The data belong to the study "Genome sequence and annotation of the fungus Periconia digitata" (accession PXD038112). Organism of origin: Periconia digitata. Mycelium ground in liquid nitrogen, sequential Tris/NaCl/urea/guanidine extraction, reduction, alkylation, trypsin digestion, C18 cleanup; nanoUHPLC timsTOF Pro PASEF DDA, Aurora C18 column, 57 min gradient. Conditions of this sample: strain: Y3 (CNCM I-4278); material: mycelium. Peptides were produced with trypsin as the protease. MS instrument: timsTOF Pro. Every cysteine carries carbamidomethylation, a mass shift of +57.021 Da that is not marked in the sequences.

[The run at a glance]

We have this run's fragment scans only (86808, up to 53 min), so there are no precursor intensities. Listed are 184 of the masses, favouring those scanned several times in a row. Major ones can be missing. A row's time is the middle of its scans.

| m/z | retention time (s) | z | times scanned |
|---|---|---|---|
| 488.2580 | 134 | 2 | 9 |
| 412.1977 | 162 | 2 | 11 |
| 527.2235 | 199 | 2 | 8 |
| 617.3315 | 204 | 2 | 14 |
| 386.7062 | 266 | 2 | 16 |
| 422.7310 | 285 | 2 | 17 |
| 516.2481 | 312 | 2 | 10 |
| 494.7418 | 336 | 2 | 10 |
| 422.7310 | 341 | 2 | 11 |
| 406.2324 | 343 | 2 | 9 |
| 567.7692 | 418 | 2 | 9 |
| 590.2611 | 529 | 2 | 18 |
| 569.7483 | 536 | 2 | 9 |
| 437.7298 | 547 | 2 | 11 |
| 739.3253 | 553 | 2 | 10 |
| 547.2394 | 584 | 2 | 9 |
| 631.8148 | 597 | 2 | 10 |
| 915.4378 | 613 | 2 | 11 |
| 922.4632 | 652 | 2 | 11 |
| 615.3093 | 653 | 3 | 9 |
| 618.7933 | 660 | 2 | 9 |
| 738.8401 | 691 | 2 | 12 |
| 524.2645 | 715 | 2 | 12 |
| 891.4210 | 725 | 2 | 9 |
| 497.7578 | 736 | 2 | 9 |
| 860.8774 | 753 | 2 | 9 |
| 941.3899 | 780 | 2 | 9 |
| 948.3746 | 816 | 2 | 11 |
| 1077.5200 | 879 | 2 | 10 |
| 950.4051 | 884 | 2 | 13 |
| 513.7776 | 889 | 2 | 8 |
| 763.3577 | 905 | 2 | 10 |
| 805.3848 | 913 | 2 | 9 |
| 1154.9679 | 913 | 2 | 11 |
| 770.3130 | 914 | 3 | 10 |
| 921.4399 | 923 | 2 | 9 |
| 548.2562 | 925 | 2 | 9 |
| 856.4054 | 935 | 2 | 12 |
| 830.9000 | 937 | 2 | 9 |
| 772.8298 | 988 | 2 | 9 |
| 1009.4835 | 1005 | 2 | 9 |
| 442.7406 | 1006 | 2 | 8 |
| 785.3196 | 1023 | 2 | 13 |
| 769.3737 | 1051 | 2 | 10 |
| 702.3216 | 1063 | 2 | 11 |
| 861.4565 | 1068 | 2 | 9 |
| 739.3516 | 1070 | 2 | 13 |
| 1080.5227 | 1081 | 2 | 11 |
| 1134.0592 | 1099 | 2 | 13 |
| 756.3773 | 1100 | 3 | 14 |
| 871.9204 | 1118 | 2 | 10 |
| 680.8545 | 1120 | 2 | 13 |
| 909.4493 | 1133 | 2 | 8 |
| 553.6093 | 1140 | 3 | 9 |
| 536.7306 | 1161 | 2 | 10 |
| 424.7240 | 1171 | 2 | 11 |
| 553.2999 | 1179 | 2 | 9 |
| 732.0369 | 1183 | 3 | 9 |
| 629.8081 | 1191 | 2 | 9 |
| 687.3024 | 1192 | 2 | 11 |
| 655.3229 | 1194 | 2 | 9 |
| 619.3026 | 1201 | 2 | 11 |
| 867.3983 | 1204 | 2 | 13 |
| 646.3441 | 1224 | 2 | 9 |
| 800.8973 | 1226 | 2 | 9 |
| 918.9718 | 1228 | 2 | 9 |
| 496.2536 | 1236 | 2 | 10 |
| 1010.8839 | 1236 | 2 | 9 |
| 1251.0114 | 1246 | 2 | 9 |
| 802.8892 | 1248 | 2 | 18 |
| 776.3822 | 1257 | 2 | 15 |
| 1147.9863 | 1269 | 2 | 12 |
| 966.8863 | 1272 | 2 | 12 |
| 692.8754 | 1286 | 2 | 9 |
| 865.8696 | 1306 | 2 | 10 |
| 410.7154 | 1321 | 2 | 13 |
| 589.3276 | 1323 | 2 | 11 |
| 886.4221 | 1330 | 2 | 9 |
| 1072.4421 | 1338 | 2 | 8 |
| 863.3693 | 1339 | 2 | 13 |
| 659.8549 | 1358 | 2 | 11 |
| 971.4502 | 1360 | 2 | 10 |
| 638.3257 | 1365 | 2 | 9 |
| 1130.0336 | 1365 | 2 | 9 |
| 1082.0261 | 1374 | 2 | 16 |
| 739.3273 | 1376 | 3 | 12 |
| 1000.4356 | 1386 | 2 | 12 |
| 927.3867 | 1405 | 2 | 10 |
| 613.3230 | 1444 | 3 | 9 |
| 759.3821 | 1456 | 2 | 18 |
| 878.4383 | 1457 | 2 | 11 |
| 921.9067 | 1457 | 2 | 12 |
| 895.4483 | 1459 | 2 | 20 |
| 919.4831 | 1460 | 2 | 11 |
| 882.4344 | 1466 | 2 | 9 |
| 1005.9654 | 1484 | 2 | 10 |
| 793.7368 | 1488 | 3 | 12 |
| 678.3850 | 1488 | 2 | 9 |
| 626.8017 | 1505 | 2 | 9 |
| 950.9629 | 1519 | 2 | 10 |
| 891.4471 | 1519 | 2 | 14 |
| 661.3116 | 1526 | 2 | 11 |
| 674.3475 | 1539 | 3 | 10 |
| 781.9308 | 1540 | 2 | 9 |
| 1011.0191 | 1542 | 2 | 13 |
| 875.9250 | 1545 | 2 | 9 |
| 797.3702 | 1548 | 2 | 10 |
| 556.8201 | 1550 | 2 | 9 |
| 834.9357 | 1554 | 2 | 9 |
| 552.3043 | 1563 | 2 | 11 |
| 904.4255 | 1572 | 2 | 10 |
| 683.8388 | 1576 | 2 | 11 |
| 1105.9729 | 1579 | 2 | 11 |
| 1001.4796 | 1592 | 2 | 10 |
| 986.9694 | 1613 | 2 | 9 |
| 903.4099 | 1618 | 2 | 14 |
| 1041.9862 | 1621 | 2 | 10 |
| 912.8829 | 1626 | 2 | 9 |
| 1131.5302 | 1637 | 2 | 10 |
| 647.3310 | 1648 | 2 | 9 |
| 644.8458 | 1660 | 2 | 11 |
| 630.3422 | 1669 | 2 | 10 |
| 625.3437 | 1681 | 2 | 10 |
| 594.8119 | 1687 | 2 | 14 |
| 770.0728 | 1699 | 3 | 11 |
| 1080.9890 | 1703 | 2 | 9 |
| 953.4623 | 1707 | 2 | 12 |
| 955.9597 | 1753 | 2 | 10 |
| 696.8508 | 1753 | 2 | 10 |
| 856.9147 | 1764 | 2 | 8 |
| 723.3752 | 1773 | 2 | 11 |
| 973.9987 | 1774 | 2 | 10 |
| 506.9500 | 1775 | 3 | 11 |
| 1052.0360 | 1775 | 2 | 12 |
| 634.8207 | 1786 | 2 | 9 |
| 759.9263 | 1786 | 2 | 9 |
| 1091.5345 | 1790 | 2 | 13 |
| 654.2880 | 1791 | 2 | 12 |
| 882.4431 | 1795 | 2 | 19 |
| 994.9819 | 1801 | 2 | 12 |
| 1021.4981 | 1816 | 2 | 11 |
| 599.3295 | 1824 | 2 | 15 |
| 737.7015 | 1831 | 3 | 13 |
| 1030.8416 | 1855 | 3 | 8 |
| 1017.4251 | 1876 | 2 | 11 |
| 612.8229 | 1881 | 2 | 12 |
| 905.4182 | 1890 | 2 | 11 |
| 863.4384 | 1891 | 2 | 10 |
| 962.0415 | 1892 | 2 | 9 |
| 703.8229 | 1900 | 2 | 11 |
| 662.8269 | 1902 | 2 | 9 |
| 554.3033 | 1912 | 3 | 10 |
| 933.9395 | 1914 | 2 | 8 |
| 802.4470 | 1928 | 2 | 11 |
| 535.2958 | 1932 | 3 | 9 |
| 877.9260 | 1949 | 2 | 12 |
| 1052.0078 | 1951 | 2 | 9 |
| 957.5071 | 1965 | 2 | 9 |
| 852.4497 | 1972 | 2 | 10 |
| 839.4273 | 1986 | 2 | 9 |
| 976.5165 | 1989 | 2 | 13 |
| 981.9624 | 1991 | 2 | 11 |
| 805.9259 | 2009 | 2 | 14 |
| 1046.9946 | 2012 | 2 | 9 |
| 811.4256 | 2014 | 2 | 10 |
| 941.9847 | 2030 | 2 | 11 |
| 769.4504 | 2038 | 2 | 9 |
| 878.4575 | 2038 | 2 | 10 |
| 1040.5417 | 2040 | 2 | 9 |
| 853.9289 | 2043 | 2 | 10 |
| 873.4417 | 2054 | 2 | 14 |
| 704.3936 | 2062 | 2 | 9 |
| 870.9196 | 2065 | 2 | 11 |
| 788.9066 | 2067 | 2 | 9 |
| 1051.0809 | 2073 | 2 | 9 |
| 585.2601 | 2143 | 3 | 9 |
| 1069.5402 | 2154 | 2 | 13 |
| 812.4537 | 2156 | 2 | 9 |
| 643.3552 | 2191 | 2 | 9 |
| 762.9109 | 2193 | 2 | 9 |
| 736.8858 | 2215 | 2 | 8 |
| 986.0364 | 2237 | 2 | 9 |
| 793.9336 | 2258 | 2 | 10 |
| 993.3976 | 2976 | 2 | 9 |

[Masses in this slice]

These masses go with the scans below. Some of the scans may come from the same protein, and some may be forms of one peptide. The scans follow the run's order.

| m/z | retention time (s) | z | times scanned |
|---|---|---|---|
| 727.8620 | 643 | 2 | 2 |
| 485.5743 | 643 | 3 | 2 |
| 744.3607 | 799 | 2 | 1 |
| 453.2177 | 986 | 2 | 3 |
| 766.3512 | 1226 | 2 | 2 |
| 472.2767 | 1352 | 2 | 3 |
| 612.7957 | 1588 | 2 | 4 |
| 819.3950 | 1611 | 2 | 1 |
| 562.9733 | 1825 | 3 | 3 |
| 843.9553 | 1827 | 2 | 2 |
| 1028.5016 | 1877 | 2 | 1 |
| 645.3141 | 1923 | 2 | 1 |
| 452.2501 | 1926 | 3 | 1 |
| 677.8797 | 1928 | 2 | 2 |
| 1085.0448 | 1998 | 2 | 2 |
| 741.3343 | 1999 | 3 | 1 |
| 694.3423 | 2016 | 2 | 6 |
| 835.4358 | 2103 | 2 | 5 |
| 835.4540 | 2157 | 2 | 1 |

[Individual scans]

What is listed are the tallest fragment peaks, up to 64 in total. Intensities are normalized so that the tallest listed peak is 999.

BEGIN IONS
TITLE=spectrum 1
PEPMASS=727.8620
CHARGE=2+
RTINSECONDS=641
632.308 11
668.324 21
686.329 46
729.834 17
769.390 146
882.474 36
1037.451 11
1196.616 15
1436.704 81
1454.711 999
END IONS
Candidate sequences:
  EEADKIPATGPNGR (60%)
Protein: Uncharacterized protein (PDIGIT_LOCUS9159, A0A9W4UI10), if the peptide is right
Fragment matches: [(632.308, "b13-NH3++"), (668.324, "b6-H2O"), (686.329, "b6"), (769.390, "y8"), (882.474, "y9"), (1196.616, "y12")]

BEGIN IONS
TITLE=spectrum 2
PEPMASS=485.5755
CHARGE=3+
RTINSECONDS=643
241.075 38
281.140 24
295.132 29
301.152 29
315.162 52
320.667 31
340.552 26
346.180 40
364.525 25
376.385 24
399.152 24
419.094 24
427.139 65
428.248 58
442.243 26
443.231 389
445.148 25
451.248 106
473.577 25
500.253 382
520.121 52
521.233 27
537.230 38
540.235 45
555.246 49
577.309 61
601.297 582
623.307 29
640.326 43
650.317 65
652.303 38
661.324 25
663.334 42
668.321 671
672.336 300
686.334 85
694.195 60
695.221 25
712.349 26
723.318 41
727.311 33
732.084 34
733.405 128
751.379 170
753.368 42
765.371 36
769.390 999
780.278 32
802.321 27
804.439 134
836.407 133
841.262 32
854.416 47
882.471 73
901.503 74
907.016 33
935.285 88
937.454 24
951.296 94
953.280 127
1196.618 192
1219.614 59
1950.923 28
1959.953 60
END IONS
Candidate sequences:
  EEADKIPATGPNGR (99%)
Protein: Uncharacterized protein (PDIGIT_LOCUS9159, A0A9W4UI10)
Fragment matches: [(241.075, "b2-H2O"), (301.152, "y6++"), (315.162, "int(ADK)"), (346.180, "y3"), (427.139, "b4-H2O"), (428.248, "int(ADKI)"), (443.231, "y4"), (445.148, "b4"), (500.253, "y5"), (601.297, "y6"), (663.334, "y13++"), (668.321, "b6-H2O"), (672.336, "y7"), (686.334, "b6"), (751.379, "y8-H2O"), (765.371, "b7-H2O"), (769.390, "y8"), (836.407, "b8-H2O"), (854.416, "b8"), (882.471, "y9"), (937.454, "b9-H2O"), (1196.618, "y12")]

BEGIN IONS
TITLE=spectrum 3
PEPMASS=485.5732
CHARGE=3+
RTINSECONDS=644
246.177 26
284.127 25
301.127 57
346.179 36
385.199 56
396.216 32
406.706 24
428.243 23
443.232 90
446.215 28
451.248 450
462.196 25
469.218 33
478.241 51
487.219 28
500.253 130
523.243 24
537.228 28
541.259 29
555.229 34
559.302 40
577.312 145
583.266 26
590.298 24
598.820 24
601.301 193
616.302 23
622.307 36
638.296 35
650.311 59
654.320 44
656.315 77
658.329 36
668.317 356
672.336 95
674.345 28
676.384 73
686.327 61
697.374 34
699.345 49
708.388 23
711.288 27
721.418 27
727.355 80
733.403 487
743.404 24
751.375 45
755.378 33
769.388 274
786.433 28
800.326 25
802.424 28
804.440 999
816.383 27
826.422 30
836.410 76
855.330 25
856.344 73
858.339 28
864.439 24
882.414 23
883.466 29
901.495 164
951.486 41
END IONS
Same precursor as scan 2 and at about the same time. The peaks in common include that scan's b6, y3, y4, y5, y6, y7 and y8.
Candidate sequences:
  EEADKIPATGPNGR (99%)
Protein: Uncharacterized protein (PDIGIT_LOCUS9159, A0A9W4UI10)
Fragment matches: [(346.179, "y3"), (385.199, "y8++"), (428.243, "int(ADKI)"), (443.232, "y4"), (478.241, "b9++"), (500.253, "y5"), (555.229, "b5-H2O"), (590.298, "y12-NH3++"), (598.820, "y12++"), (601.301, "y6"), (654.320, "y7-H2O"), (668.317, "b6-H2O"), (672.336, "y7"), (686.327, "b6"), (751.375, "y8-H2O"), (769.388, "y8"), (836.410, "b8-H2O")]

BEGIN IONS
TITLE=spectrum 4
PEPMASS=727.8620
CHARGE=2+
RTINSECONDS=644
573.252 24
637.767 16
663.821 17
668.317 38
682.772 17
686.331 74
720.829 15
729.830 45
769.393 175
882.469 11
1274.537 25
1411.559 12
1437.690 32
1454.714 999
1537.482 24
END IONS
The same neutral mass as scan 2, at another charge and at about the same time. The peaks in common include scan 2's b6, y8 and y9.
Candidate sequences:
  EEADKIPATGPNGR (60%)
Protein: Uncharacterized protein (PDIGIT_LOCUS9159, A0A9W4UI10), if the peptide is right
Fragment matches: [(573.252, "b5"), (668.317, "b6-H2O"), (686.331, "b6"), (769.393, "y8"), (882.469, "y9"), (1454.714, "prec")]

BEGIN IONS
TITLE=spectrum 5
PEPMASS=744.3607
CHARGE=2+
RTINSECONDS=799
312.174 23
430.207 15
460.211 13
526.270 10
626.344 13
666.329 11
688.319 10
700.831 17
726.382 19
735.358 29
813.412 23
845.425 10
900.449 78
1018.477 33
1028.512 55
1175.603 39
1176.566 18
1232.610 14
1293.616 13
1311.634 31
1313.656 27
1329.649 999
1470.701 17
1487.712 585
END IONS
Candidate sequences:
  SAPGFQSSTVVDHR (99%)
Protein: Alcohol acetyltransferase (PDIGIT_LOCUS2447, A0A9W4U4T9)
Fragment matches: [(312.174, "y2"), (430.207, "int(PGFQ)"), (460.211, "b5"), (526.270, "y4"), (726.382, "y6"), (735.358, "prec-H2O++"), (813.412, "y7"), (900.449, "y8"), (1028.512, "y9"), (1175.603, "y10"), (1176.566, "b12"), (1232.610, "y11"), (1311.634, "y12-H2O"), (1329.649, "y12"), (1487.712, "prec")]

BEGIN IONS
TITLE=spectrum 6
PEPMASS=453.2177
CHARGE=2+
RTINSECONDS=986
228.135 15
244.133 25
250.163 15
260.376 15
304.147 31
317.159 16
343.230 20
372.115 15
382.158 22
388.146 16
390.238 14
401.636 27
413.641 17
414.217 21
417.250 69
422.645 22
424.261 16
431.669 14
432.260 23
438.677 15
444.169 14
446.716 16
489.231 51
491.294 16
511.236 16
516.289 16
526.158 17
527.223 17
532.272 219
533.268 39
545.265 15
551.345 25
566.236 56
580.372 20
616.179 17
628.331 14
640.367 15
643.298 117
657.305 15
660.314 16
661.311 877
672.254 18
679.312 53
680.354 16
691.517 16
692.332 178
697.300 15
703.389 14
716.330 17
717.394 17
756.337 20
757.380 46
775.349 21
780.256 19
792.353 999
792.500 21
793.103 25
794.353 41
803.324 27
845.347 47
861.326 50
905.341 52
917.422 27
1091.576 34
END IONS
Candidate sequences:
  IMEDLER (75%)
Protein: Alcohol acetyltransferase (PDIGIT_LOCUS2447, A0A9W4U4T9), if the peptide is right
Fragment matches: [(417.250, "y3"), (532.272, "y4"), (643.298, "y5-H2O"), (661.311, "y5"), (792.353, "y6")]

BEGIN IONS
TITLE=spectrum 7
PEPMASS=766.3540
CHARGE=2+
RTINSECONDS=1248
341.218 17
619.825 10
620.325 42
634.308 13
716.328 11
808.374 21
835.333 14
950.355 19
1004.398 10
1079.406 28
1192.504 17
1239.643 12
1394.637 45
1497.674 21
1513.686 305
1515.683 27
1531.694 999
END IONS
Candidate sequences:
  HPMMQVGMIDGTSK (60%)
Protein: Alcohol acetyltransferase (PDIGIT_LOCUS2447, A0A9W4U4T9), if the peptide is right
Fragment matches: [(620.325, "y6"), (808.374, "y8"), (1394.637, "y13")]

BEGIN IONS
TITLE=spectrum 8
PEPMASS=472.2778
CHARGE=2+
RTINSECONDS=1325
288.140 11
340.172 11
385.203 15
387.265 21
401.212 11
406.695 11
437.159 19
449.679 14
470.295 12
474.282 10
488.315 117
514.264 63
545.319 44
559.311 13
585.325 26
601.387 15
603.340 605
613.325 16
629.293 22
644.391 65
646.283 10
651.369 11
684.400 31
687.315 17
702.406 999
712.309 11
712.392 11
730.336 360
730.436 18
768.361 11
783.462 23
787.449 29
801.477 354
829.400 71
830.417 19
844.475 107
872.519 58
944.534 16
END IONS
Candidate sequences:
  AAVVDTVLR (99%)
Protein: Alcohol acetyltransferase (PDIGIT_LOCUS2447, A0A9W4U4T9)
Fragment matches: [(385.203, "int(AVVD)"), (387.265, "y3"), (488.315, "y4"), (585.325, "y5-H2O"), (603.340, "y5"), (684.400, "y6-H2O"), (702.406, "y6"), (783.462, "y7-H2O"), (801.477, "y7"), (872.519, "y8")]

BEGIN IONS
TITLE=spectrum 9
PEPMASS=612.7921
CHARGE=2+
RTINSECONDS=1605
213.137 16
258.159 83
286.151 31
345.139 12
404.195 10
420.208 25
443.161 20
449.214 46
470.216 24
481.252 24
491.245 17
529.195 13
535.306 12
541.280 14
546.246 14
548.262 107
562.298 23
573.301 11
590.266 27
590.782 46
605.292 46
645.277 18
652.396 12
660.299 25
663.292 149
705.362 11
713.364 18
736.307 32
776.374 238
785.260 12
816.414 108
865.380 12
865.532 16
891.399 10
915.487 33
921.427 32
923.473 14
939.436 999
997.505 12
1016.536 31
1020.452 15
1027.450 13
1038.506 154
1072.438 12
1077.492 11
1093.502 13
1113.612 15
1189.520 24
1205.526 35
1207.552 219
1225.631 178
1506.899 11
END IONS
Candidate sequences:
  WVYLDGATDGK (99%)
Protein: Alcohol acetyltransferase (PDIGIT_LOCUS2447, A0A9W4U4T9)
Fragment matches: [(258.159, "a2"), (286.151, "b2"), (345.139, "int(DGAT)"), (420.208, "y4"), (449.214, "b3"), (470.216, "y9++"), (491.245, "y5"), (548.262, "y6"), (562.298, "b4"), (645.277, "y7-H2O"), (663.292, "y7"), (776.374, "y8"), (921.427, "y9-H2O"), (939.436, "y9"), (1038.506, "y10")]

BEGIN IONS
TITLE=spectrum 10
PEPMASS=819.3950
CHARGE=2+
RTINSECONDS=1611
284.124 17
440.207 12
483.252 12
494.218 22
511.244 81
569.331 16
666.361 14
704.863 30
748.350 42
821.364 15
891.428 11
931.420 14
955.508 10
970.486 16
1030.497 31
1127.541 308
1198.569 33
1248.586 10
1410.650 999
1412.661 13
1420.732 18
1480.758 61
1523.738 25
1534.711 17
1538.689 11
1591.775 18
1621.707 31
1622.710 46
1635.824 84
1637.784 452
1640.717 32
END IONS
Candidate sequences:
  NLPDAPPNAPWGSSSK (90%)
Protein: Alcohol acetyltransferase (PDIGIT_LOCUS2447, A0A9W4U4T9)
Fragment matches: [(440.207, "b4"), (483.252, "a5"), (494.218, "b5-NH3"), (511.244, "b5"), (748.350, "y7"), (1030.497, "y10"), (1127.541, "y11"), (1198.569, "y12"), (1410.650, "y14"), (1523.738, "y15")]

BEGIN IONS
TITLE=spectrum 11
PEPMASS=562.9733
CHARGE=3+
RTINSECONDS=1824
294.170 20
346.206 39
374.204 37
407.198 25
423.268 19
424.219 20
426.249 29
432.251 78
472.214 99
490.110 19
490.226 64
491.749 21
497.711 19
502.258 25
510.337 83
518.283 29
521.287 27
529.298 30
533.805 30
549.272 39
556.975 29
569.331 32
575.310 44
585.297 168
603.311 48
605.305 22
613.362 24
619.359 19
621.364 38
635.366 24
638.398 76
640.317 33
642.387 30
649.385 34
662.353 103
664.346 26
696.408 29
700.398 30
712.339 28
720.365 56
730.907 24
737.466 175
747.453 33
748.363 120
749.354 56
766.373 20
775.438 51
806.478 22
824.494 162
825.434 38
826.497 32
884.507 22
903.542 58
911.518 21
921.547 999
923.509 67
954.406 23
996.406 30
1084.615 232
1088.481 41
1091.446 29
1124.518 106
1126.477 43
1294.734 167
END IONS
Candidate sequences:
  QTYPLYPSVQHLLK (99%)
Protein: Uncharacterized protein (PDIGIT_LOCUS9159, A0A9W4UI10)
Fragment matches: [(374.204, "int(YPL)"), (432.251, "y11+++"), (472.214, "b4-H2O"), (490.226, "b4"), (510.337, "y4"), (533.805, "y9-H2O++"), (549.272, "int(PSVQH)"), (556.975, "prec-H2O+++"), (585.297, "b5-H2O"), (603.311, "b5"), (621.364, "y5-NH3"), (638.398, "y5"), (737.466, "y6"), (748.363, "b6-H2O"), (749.354, "b6-NH3"), (766.373, "b6"), (806.478, "y7-H2O"), (824.494, "y7"), (903.542, "y8-H2O"), (921.547, "y8"), (1084.615, "y9"), (1294.734, "y11")]

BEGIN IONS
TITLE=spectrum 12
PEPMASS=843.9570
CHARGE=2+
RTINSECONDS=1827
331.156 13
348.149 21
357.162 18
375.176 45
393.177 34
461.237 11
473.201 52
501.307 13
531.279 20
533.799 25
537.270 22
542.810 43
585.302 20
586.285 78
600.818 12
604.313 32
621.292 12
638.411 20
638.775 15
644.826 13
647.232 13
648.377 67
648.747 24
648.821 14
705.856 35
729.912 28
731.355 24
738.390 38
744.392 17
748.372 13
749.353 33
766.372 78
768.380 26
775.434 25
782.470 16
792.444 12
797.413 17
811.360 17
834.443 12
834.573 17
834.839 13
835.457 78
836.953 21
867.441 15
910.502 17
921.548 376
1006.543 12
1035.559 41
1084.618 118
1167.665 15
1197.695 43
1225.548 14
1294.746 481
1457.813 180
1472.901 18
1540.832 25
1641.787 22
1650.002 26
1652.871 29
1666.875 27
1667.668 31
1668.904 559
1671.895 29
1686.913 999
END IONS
The same neutral mass as scan 11, in a different charge state and at about the same time. The peaks in common include that scan's b6, y8, y9 and y11.
Candidate sequences:
  QTYPLYPSVQHLLK (99%)
Protein: Uncharacterized protein (PDIGIT_LOCUS9159, A0A9W4UI10)
Fragment matches: [(393.177, "b3"), (461.237, "int(LYPS)"), (473.201, "b4-NH3"), (533.799, "y9-H2O++"), (537.270, "int(YPLY)"), (542.810, "y9++"), (585.302, "b5-H2O"), (586.285, "b5-NH3"), (648.821, "b11-H2O++"), (705.856, "b12-NH3++"), (748.372, "b6-H2O"), (749.353, "b6-NH3"), (766.372, "b6"), (835.457, "prec-NH3++"), (921.548, "y8"), (1084.618, "y9"), (1197.695, "y10"), (1294.746, "y11"), (1457.813, "y12"), (1540.832, "b13"), (1686.913, "prec")]

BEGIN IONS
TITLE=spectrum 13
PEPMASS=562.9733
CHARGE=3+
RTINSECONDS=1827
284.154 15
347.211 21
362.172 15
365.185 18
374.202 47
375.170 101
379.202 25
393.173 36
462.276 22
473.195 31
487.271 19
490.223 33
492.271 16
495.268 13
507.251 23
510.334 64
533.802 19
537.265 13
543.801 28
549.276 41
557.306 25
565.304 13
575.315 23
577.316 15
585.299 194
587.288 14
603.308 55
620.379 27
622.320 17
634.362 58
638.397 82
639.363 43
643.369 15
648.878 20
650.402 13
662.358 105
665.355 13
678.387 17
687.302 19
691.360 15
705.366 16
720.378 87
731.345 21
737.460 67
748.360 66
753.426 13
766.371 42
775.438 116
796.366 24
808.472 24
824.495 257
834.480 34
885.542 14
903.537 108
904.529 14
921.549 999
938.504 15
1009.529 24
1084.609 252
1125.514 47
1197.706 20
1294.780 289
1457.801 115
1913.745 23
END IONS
The same precursor as scan 11 and at about the same time. Shared peaks include scan 11's b5, b6, y4, y5, y6, y7, y8 and y9.
Candidate sequences:
  QTYPLYPSVQHLLK (99%)
Protein: Uncharacterized protein (PDIGIT_LOCUS9159, A0A9W4UI10)
Fragment matches: [(365.185, "a3"), (374.202, "int(YPL)"), (375.170, "b3-H2O"), (393.173, "b3"), (473.195, "b4-NH3"), (490.223, "b4"), (510.334, "y4"), (533.802, "y9-H2O++"), (537.265, "int(YPLY)"), (549.276, "int(PSVQH)"), (557.306, "prec-NH3+++"), (575.315, "a5"), (585.299, "b5-H2O"), (603.308, "b5"), (638.397, "y5"), (639.363, "y11-NH3++"), (662.358, "int(PSVQHL)"), (705.366, "b12-H2O++"), (737.460, "y6"), (748.360, "b6-H2O"), (766.371, "b6"), (824.495, "y7"), (903.537, "y8-H2O"), (904.529, "y8-NH3"), (921.549, "y8"), (1084.609, "y9"), (1197.706, "y10"), (1457.801, "y12")]

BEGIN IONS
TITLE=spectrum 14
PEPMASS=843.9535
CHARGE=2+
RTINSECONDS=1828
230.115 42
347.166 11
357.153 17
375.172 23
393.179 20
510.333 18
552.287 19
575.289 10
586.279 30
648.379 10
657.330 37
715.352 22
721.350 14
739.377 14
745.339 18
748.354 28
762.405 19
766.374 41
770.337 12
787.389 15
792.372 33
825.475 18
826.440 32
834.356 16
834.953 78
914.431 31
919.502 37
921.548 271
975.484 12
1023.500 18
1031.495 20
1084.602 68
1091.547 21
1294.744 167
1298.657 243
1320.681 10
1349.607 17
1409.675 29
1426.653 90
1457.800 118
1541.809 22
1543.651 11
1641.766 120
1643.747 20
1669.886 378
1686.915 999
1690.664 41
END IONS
Same neutral mass as scan 11, at another charge and at about the same time. The peaks in common include scan 11's b6, y4, y8, y9 and y11.
Candidate sequences:
  QTYPLYPSVQHLLK (90%)
Protein: Uncharacterized protein (PDIGIT_LOCUS9159, A0A9W4UI10)
Fragment matches: [(230.115, "b2"), (375.172, "b3-H2O"), (393.179, "b3"), (510.333, "y4"), (586.279, "b5-NH3"), (748.354, "b6-H2O"), (762.405, "b13-NH3++"), (766.374, "b6"), (834.953, "prec-H2O++"), (921.548, "y8"), (1084.602, "y9"), (1294.744, "y11"), (1457.800, "y12"), (1541.809, "y13-NH3"), (1686.915, "prec")]

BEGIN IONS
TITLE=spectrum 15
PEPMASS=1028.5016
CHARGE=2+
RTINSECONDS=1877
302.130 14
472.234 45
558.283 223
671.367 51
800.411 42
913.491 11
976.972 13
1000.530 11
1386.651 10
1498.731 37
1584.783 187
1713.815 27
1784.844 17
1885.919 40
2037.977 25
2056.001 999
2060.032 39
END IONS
Candidate sequences:
  AVTAEPGDDLSSLEIPAENK (90%)
Protein: Uncharacterized protein (PDIGIT_LOCUS9159, A0A9W4UI10)
Fragment matches: [(472.234, "b5"), (558.283, "y5"), (671.367, "y6"), (800.411, "y7"), (913.491, "y8"), (1000.530, "y9"), (1498.731, "b15"), (1584.783, "y15"), (1713.815, "y16"), (1784.844, "y17"), (1885.919, "y18"), (2056.001, "prec")]

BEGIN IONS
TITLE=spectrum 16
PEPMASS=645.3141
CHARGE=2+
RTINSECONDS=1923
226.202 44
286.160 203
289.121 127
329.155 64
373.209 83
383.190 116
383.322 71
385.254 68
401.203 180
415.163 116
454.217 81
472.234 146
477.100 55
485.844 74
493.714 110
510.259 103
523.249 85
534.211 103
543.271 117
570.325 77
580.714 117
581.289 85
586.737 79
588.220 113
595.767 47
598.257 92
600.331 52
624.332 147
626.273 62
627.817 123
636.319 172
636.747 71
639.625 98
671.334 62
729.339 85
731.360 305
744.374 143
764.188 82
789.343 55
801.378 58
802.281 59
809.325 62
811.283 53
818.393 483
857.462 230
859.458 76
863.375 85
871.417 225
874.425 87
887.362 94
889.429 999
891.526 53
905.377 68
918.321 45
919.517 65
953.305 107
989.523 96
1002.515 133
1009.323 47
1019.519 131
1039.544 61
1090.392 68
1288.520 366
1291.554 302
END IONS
Candidate sequences:
  DATLASWCPIR (99%)
Protein: Alcohol acetyltransferase (PDIGIT_LOCUS2447, A0A9W4U4T9)
Fragment matches: [(373.209, "a4"), (383.190, "b4-H2O"), (385.254, "y3"), (401.203, "b4"), (472.234, "b5"), (731.360, "y5"), (818.393, "y6"), (871.417, "y7-H2O"), (887.362, "b8-H2O"), (889.429, "y7"), (905.377, "b8"), (1002.515, "y8")]

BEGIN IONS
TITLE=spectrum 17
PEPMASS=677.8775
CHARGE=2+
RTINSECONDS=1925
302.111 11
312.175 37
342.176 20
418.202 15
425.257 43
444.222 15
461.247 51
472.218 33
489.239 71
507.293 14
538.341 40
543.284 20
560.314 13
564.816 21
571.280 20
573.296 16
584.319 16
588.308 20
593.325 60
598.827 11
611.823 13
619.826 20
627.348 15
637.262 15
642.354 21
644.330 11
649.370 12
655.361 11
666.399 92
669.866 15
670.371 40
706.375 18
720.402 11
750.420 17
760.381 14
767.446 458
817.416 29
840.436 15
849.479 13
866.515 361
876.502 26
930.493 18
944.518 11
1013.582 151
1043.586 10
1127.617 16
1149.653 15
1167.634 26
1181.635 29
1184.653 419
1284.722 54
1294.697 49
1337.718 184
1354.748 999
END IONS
Candidate sequences:
  AVGNFVTQLLHR (99%)
Protein: Alcohol acetyltransferase (PDIGIT_LOCUS2447, A0A9W4U4T9)
Fragment matches: [(312.175, "y2"), (342.176, "b4"), (418.202, "int(VGNF)"), (425.257, "y3"), (461.247, "a5"), (472.218, "b5-NH3"), (489.239, "b5"), (507.293, "y8++"), (538.341, "y4"), (560.314, "a6"), (571.280, "b6-NH3"), (584.319, "y10-NH3++"), (588.308, "b6"), (642.354, "y11++"), (649.370, "y5-NH3"), (666.399, "y5"), (750.420, "y6-NH3"), (767.446, "y6"), (817.416, "b8"), (849.479, "y7-NH3"), (866.515, "y7"), (930.493, "b9"), (1013.582, "y8"), (1043.586, "b10"), (1127.617, "y9"), (1167.634, "y10-NH3"), (1184.653, "y10"), (1354.748, "prec")]

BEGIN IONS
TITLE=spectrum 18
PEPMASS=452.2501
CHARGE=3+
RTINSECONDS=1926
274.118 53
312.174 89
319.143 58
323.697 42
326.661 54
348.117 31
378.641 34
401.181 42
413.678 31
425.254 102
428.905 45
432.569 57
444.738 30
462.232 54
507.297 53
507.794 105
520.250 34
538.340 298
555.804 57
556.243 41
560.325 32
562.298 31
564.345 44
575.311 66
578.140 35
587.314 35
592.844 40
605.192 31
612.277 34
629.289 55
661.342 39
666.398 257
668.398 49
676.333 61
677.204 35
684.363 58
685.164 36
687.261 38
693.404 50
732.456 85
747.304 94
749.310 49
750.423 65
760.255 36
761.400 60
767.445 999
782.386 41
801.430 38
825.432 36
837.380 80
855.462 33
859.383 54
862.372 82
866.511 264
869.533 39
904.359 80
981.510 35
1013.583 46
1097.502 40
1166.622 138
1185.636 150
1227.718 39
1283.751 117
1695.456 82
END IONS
Same neutral mass as scan 17, in a different charge state and at about the same time. The peaks in common include that scan's y2, y3, y4, y5, y6, y7, y8 and y8++.
Candidate sequences:
  AVGNFVTQLLHR (99%)
Protein: Alcohol acetyltransferase (PDIGIT_LOCUS2447, A0A9W4U4T9)
Fragment matches: [(312.174, "y2"), (425.254, "y3"), (462.232, "int(NFVT)"), (507.297, "y8++"), (538.340, "y4"), (555.804, "y9-NH3++"), (666.398, "y5"), (750.423, "y6-NH3"), (767.445, "y6"), (866.511, "y7"), (1013.583, "y8"), (1166.622, "y10-H2O")]

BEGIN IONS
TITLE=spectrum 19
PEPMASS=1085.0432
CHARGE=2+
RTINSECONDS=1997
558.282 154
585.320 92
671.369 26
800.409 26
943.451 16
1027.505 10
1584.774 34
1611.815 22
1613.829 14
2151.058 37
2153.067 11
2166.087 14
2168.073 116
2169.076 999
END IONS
Against scan 15, this peptide measures about 113.08 Da heavier. Recurring here: scan 15's y5, y6, y7 and y15. Moved by the same mass: scan 15's b5 to 585.320 (b6 here), b15 to 1611.815 (b16 here).
Candidate sequences:
  IAVTAEPGDDLSSLEIPAENK (90%)
Protein: Uncharacterized protein (PDIGIT_LOCUS9159, A0A9W4UI10)
Fragment matches: [(558.282, "y5"), (585.320, "b6"), (671.369, "y6"), (800.409, "y7"), (943.451, "y18++"), (1584.774, "y15"), (1611.815, "b16"), (2169.076, "prec")]

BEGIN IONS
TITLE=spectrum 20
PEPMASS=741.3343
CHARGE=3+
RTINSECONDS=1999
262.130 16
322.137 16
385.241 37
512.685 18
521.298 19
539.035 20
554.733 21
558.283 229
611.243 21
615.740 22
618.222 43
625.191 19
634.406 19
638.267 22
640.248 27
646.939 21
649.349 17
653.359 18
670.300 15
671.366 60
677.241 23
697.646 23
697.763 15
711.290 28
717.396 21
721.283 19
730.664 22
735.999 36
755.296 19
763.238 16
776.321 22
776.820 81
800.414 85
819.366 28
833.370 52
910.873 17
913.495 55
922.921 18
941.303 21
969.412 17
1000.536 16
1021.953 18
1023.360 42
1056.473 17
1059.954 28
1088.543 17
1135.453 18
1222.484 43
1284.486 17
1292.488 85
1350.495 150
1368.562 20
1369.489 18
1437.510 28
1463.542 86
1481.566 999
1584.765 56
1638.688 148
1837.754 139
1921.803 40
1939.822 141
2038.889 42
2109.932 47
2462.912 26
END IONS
Candidate sequences:
  IAVTAEPGDDLSSLEIPAENK plus an iron(III) ion in place of three protons (+52.911 Da), site not determined (40%)
Protein: Uncharacterized protein (PDIGIT_LOCUS9159, A0A9W4UI10), if the peptide is right
Fragment matches: [(385.241, "b4"), (558.283, "y5"), (646.939, "y18+++"), (653.359, "y6-H2O"), (671.366, "y6"), (800.414, "y7"), (910.873, "y17-NH3++"), (913.495, "y8"), (1000.536, "y9"), (1135.453, "b11"), (1222.484, "b12"), (1584.765, "y15"), (1837.754, "y17"), (1921.803, "y18-NH3")]

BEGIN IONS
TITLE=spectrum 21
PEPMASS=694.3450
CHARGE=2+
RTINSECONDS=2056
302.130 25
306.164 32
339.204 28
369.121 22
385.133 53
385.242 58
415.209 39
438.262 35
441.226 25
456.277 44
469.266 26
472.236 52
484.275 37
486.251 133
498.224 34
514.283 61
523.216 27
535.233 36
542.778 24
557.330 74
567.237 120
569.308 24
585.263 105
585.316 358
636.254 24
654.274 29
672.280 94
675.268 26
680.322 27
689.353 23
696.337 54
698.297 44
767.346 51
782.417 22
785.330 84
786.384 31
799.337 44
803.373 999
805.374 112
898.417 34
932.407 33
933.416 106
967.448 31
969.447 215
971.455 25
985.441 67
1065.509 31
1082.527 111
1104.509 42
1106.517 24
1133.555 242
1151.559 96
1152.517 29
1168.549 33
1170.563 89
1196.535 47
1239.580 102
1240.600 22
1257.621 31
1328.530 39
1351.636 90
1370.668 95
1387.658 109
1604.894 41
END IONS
Candidate sequences:
  IAVTAEPGDDLSSL (90%)
Protein: Uncharacterized protein (PDIGIT_LOCUS9159, A0A9W4UI10)
Fragment matches: [(302.130, "int(TAE)"), (306.164, "y3"), (385.133, "int(PGDD)"), (385.242, "b4"), (438.262, "b5-H2O"), (456.277, "b5"), (585.316, "b6"), (803.373, "y8"), (932.407, "y9"), (969.447, "b10"), (985.441, "y10-H2O"), (1082.527, "b11"), (1104.509, "y11"), (1151.559, "b12-H2O")]

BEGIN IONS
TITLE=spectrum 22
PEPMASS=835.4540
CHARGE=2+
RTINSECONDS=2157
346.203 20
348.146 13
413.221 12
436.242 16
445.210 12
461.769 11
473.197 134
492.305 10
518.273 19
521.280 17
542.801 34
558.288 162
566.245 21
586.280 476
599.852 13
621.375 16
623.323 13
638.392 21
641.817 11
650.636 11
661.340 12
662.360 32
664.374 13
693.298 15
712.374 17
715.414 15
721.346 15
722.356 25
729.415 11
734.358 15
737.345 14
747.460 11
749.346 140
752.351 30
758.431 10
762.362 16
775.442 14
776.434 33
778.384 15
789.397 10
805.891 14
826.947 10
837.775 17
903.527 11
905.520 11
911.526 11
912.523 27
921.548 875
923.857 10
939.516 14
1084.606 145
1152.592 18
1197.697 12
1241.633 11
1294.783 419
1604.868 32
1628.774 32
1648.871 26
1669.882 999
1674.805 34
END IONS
Relative to scan 11, this peptide measures about 17.00 Da lighter. Recurring here: that scan's y5, y8 and y9.
Candidate sequences:
  (pyro)-QTYPLYPSVQHLLK (90%)
Protein: Uncharacterized protein (PDIGIT_LOCUS9159, A0A9W4UI10)
Fragment matches: [(348.146, "a3"), (473.197, "b4"), (542.801, "y9++"), (558.288, "a5"), (586.280, "b5"), (621.375, "y5-NH3"), (638.392, "y5"), (662.360, "int(PSVQHL)"), (721.346, "a6"), (729.415, "y12++"), (749.346, "b6"), (826.947, "prec-NH3++"), (903.527, "y8-H2O"), (921.548, "y8"), (1084.606, "y9"), (1197.697, "y10"), (1669.882, "prec")]

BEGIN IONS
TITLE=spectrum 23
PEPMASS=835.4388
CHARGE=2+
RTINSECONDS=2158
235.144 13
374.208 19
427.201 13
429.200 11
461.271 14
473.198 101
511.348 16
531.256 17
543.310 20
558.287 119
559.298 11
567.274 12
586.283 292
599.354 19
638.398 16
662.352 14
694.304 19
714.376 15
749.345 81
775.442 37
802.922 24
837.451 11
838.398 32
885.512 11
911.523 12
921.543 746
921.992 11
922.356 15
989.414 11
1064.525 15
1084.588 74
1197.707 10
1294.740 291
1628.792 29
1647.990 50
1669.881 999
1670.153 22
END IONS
The same precursor as scan 22 and at about the same time. The peaks in common include scan 22's b4, b5, b6, y5, y8, y9 and y10.
Candidate sequences:
  (pyro)-QTYPLYPSVQHLLK (90%)
Protein: Uncharacterized protein (PDIGIT_LOCUS9159, A0A9W4UI10)
Fragment matches: [(461.271, "y8++"), (473.198, "b4"), (558.287, "a5"), (586.283, "b5"), (599.354, "y10++"), (638.398, "y5"), (749.345, "b6"), (921.543, "y8"), (1084.588, "y9"), (1197.707, "y10"), (1294.740, "y11"), (1669.881, "prec")]

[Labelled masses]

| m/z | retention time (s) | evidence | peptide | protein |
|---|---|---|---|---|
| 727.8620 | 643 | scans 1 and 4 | EEADKIPATGPNGR (uncertain) | Uncharacterized protein (A0A9W4UI10), if the peptide is right |
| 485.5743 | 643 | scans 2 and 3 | EEADKIPATGPNGR | Uncharacterized protein (A0A9W4UI10) |
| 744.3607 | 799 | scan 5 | SAPGFQSSTVVDHR | Alcohol acetyltransferase (A0A9W4U4T9) |
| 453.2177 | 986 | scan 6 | IMEDLER (uncertain) | Alcohol acetyltransferase (A0A9W4U4T9), if the peptide is right |
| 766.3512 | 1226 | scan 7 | HPMMQVGMIDGTSK (uncertain) | Alcohol acetyltransferase (A0A9W4U4T9), if the peptide is right |
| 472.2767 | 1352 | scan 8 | AAVVDTVLR | Alcohol acetyltransferase (A0A9W4U4T9) |
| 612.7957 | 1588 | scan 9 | WVYLDGATDGK | Alcohol acetyltransferase (A0A9W4U4T9) |
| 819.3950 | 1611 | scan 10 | NLPDAPPNAPWGSSSK | Alcohol acetyltransferase (A0A9W4U4T9) |
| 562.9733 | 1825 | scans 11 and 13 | QTYPLYPSVQHLLK | Uncharacterized protein (A0A9W4UI10) |
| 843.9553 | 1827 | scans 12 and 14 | QTYPLYPSVQHLLK | Uncharacterized protein (A0A9W4UI10) |
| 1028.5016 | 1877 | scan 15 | AVTAEPGDDLSSLEIPAENK | Uncharacterized protein (A0A9W4UI10) |
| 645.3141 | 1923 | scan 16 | DATLASWCPIR | Alcohol acetyltransferase (A0A9W4U4T9) |
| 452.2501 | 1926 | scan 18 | AVGNFVTQLLHR | Alcohol acetyltransferase (A0A9W4U4T9) |
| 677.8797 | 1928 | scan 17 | AVGNFVTQLLHR | Alcohol acetyltransferase (A0A9W4U4T9) |
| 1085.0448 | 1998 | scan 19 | IAVTAEPGDDLSSLEIPAENK | Uncharacterized protein (A0A9W4UI10) |
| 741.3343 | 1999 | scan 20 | IAVTAEPGDDLSSLEIPAENK with an iron(III) ion in place of three protons (+52.911 Da) (unlocalised) (only a guess) | Uncharacterized protein (A0A9W4UI10), if the peptide is right |
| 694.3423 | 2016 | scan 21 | IAVTAEPGDDLSSL | Uncharacterized protein (A0A9W4UI10) |
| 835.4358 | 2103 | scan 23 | (pyro)-QTYPLYPSVQHLLK | Uncharacterized protein (A0A9W4UI10) |
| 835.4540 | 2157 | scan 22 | (pyro)-QTYPLYPSVQHLLK | Uncharacterized protein (A0A9W4UI10) |

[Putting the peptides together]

- Scans 2, 3, 11, 12, 13, 14, 15, 19, 21, 22 and 23: 5 peptides of Uncharacterized protein (PDIGIT_LOCUS9159, A0A9W4UI10). These scans cover residues 109-129, 173-186 and 193-206 of its 429 residues. Scans 1, 4 and 20 may belong here too.
- Scans 5, 8, 9, 10, 16, 17 and 18: 6 peptides of Alcohol acetyltransferase (PDIGIT_LOCUS2447, A0A9W4U4T9). These scans cover residues 132-140, 172-182, 317-327, 379-392 and 394-421 of its 594 residues. Scans 6 and 7 may belong here too.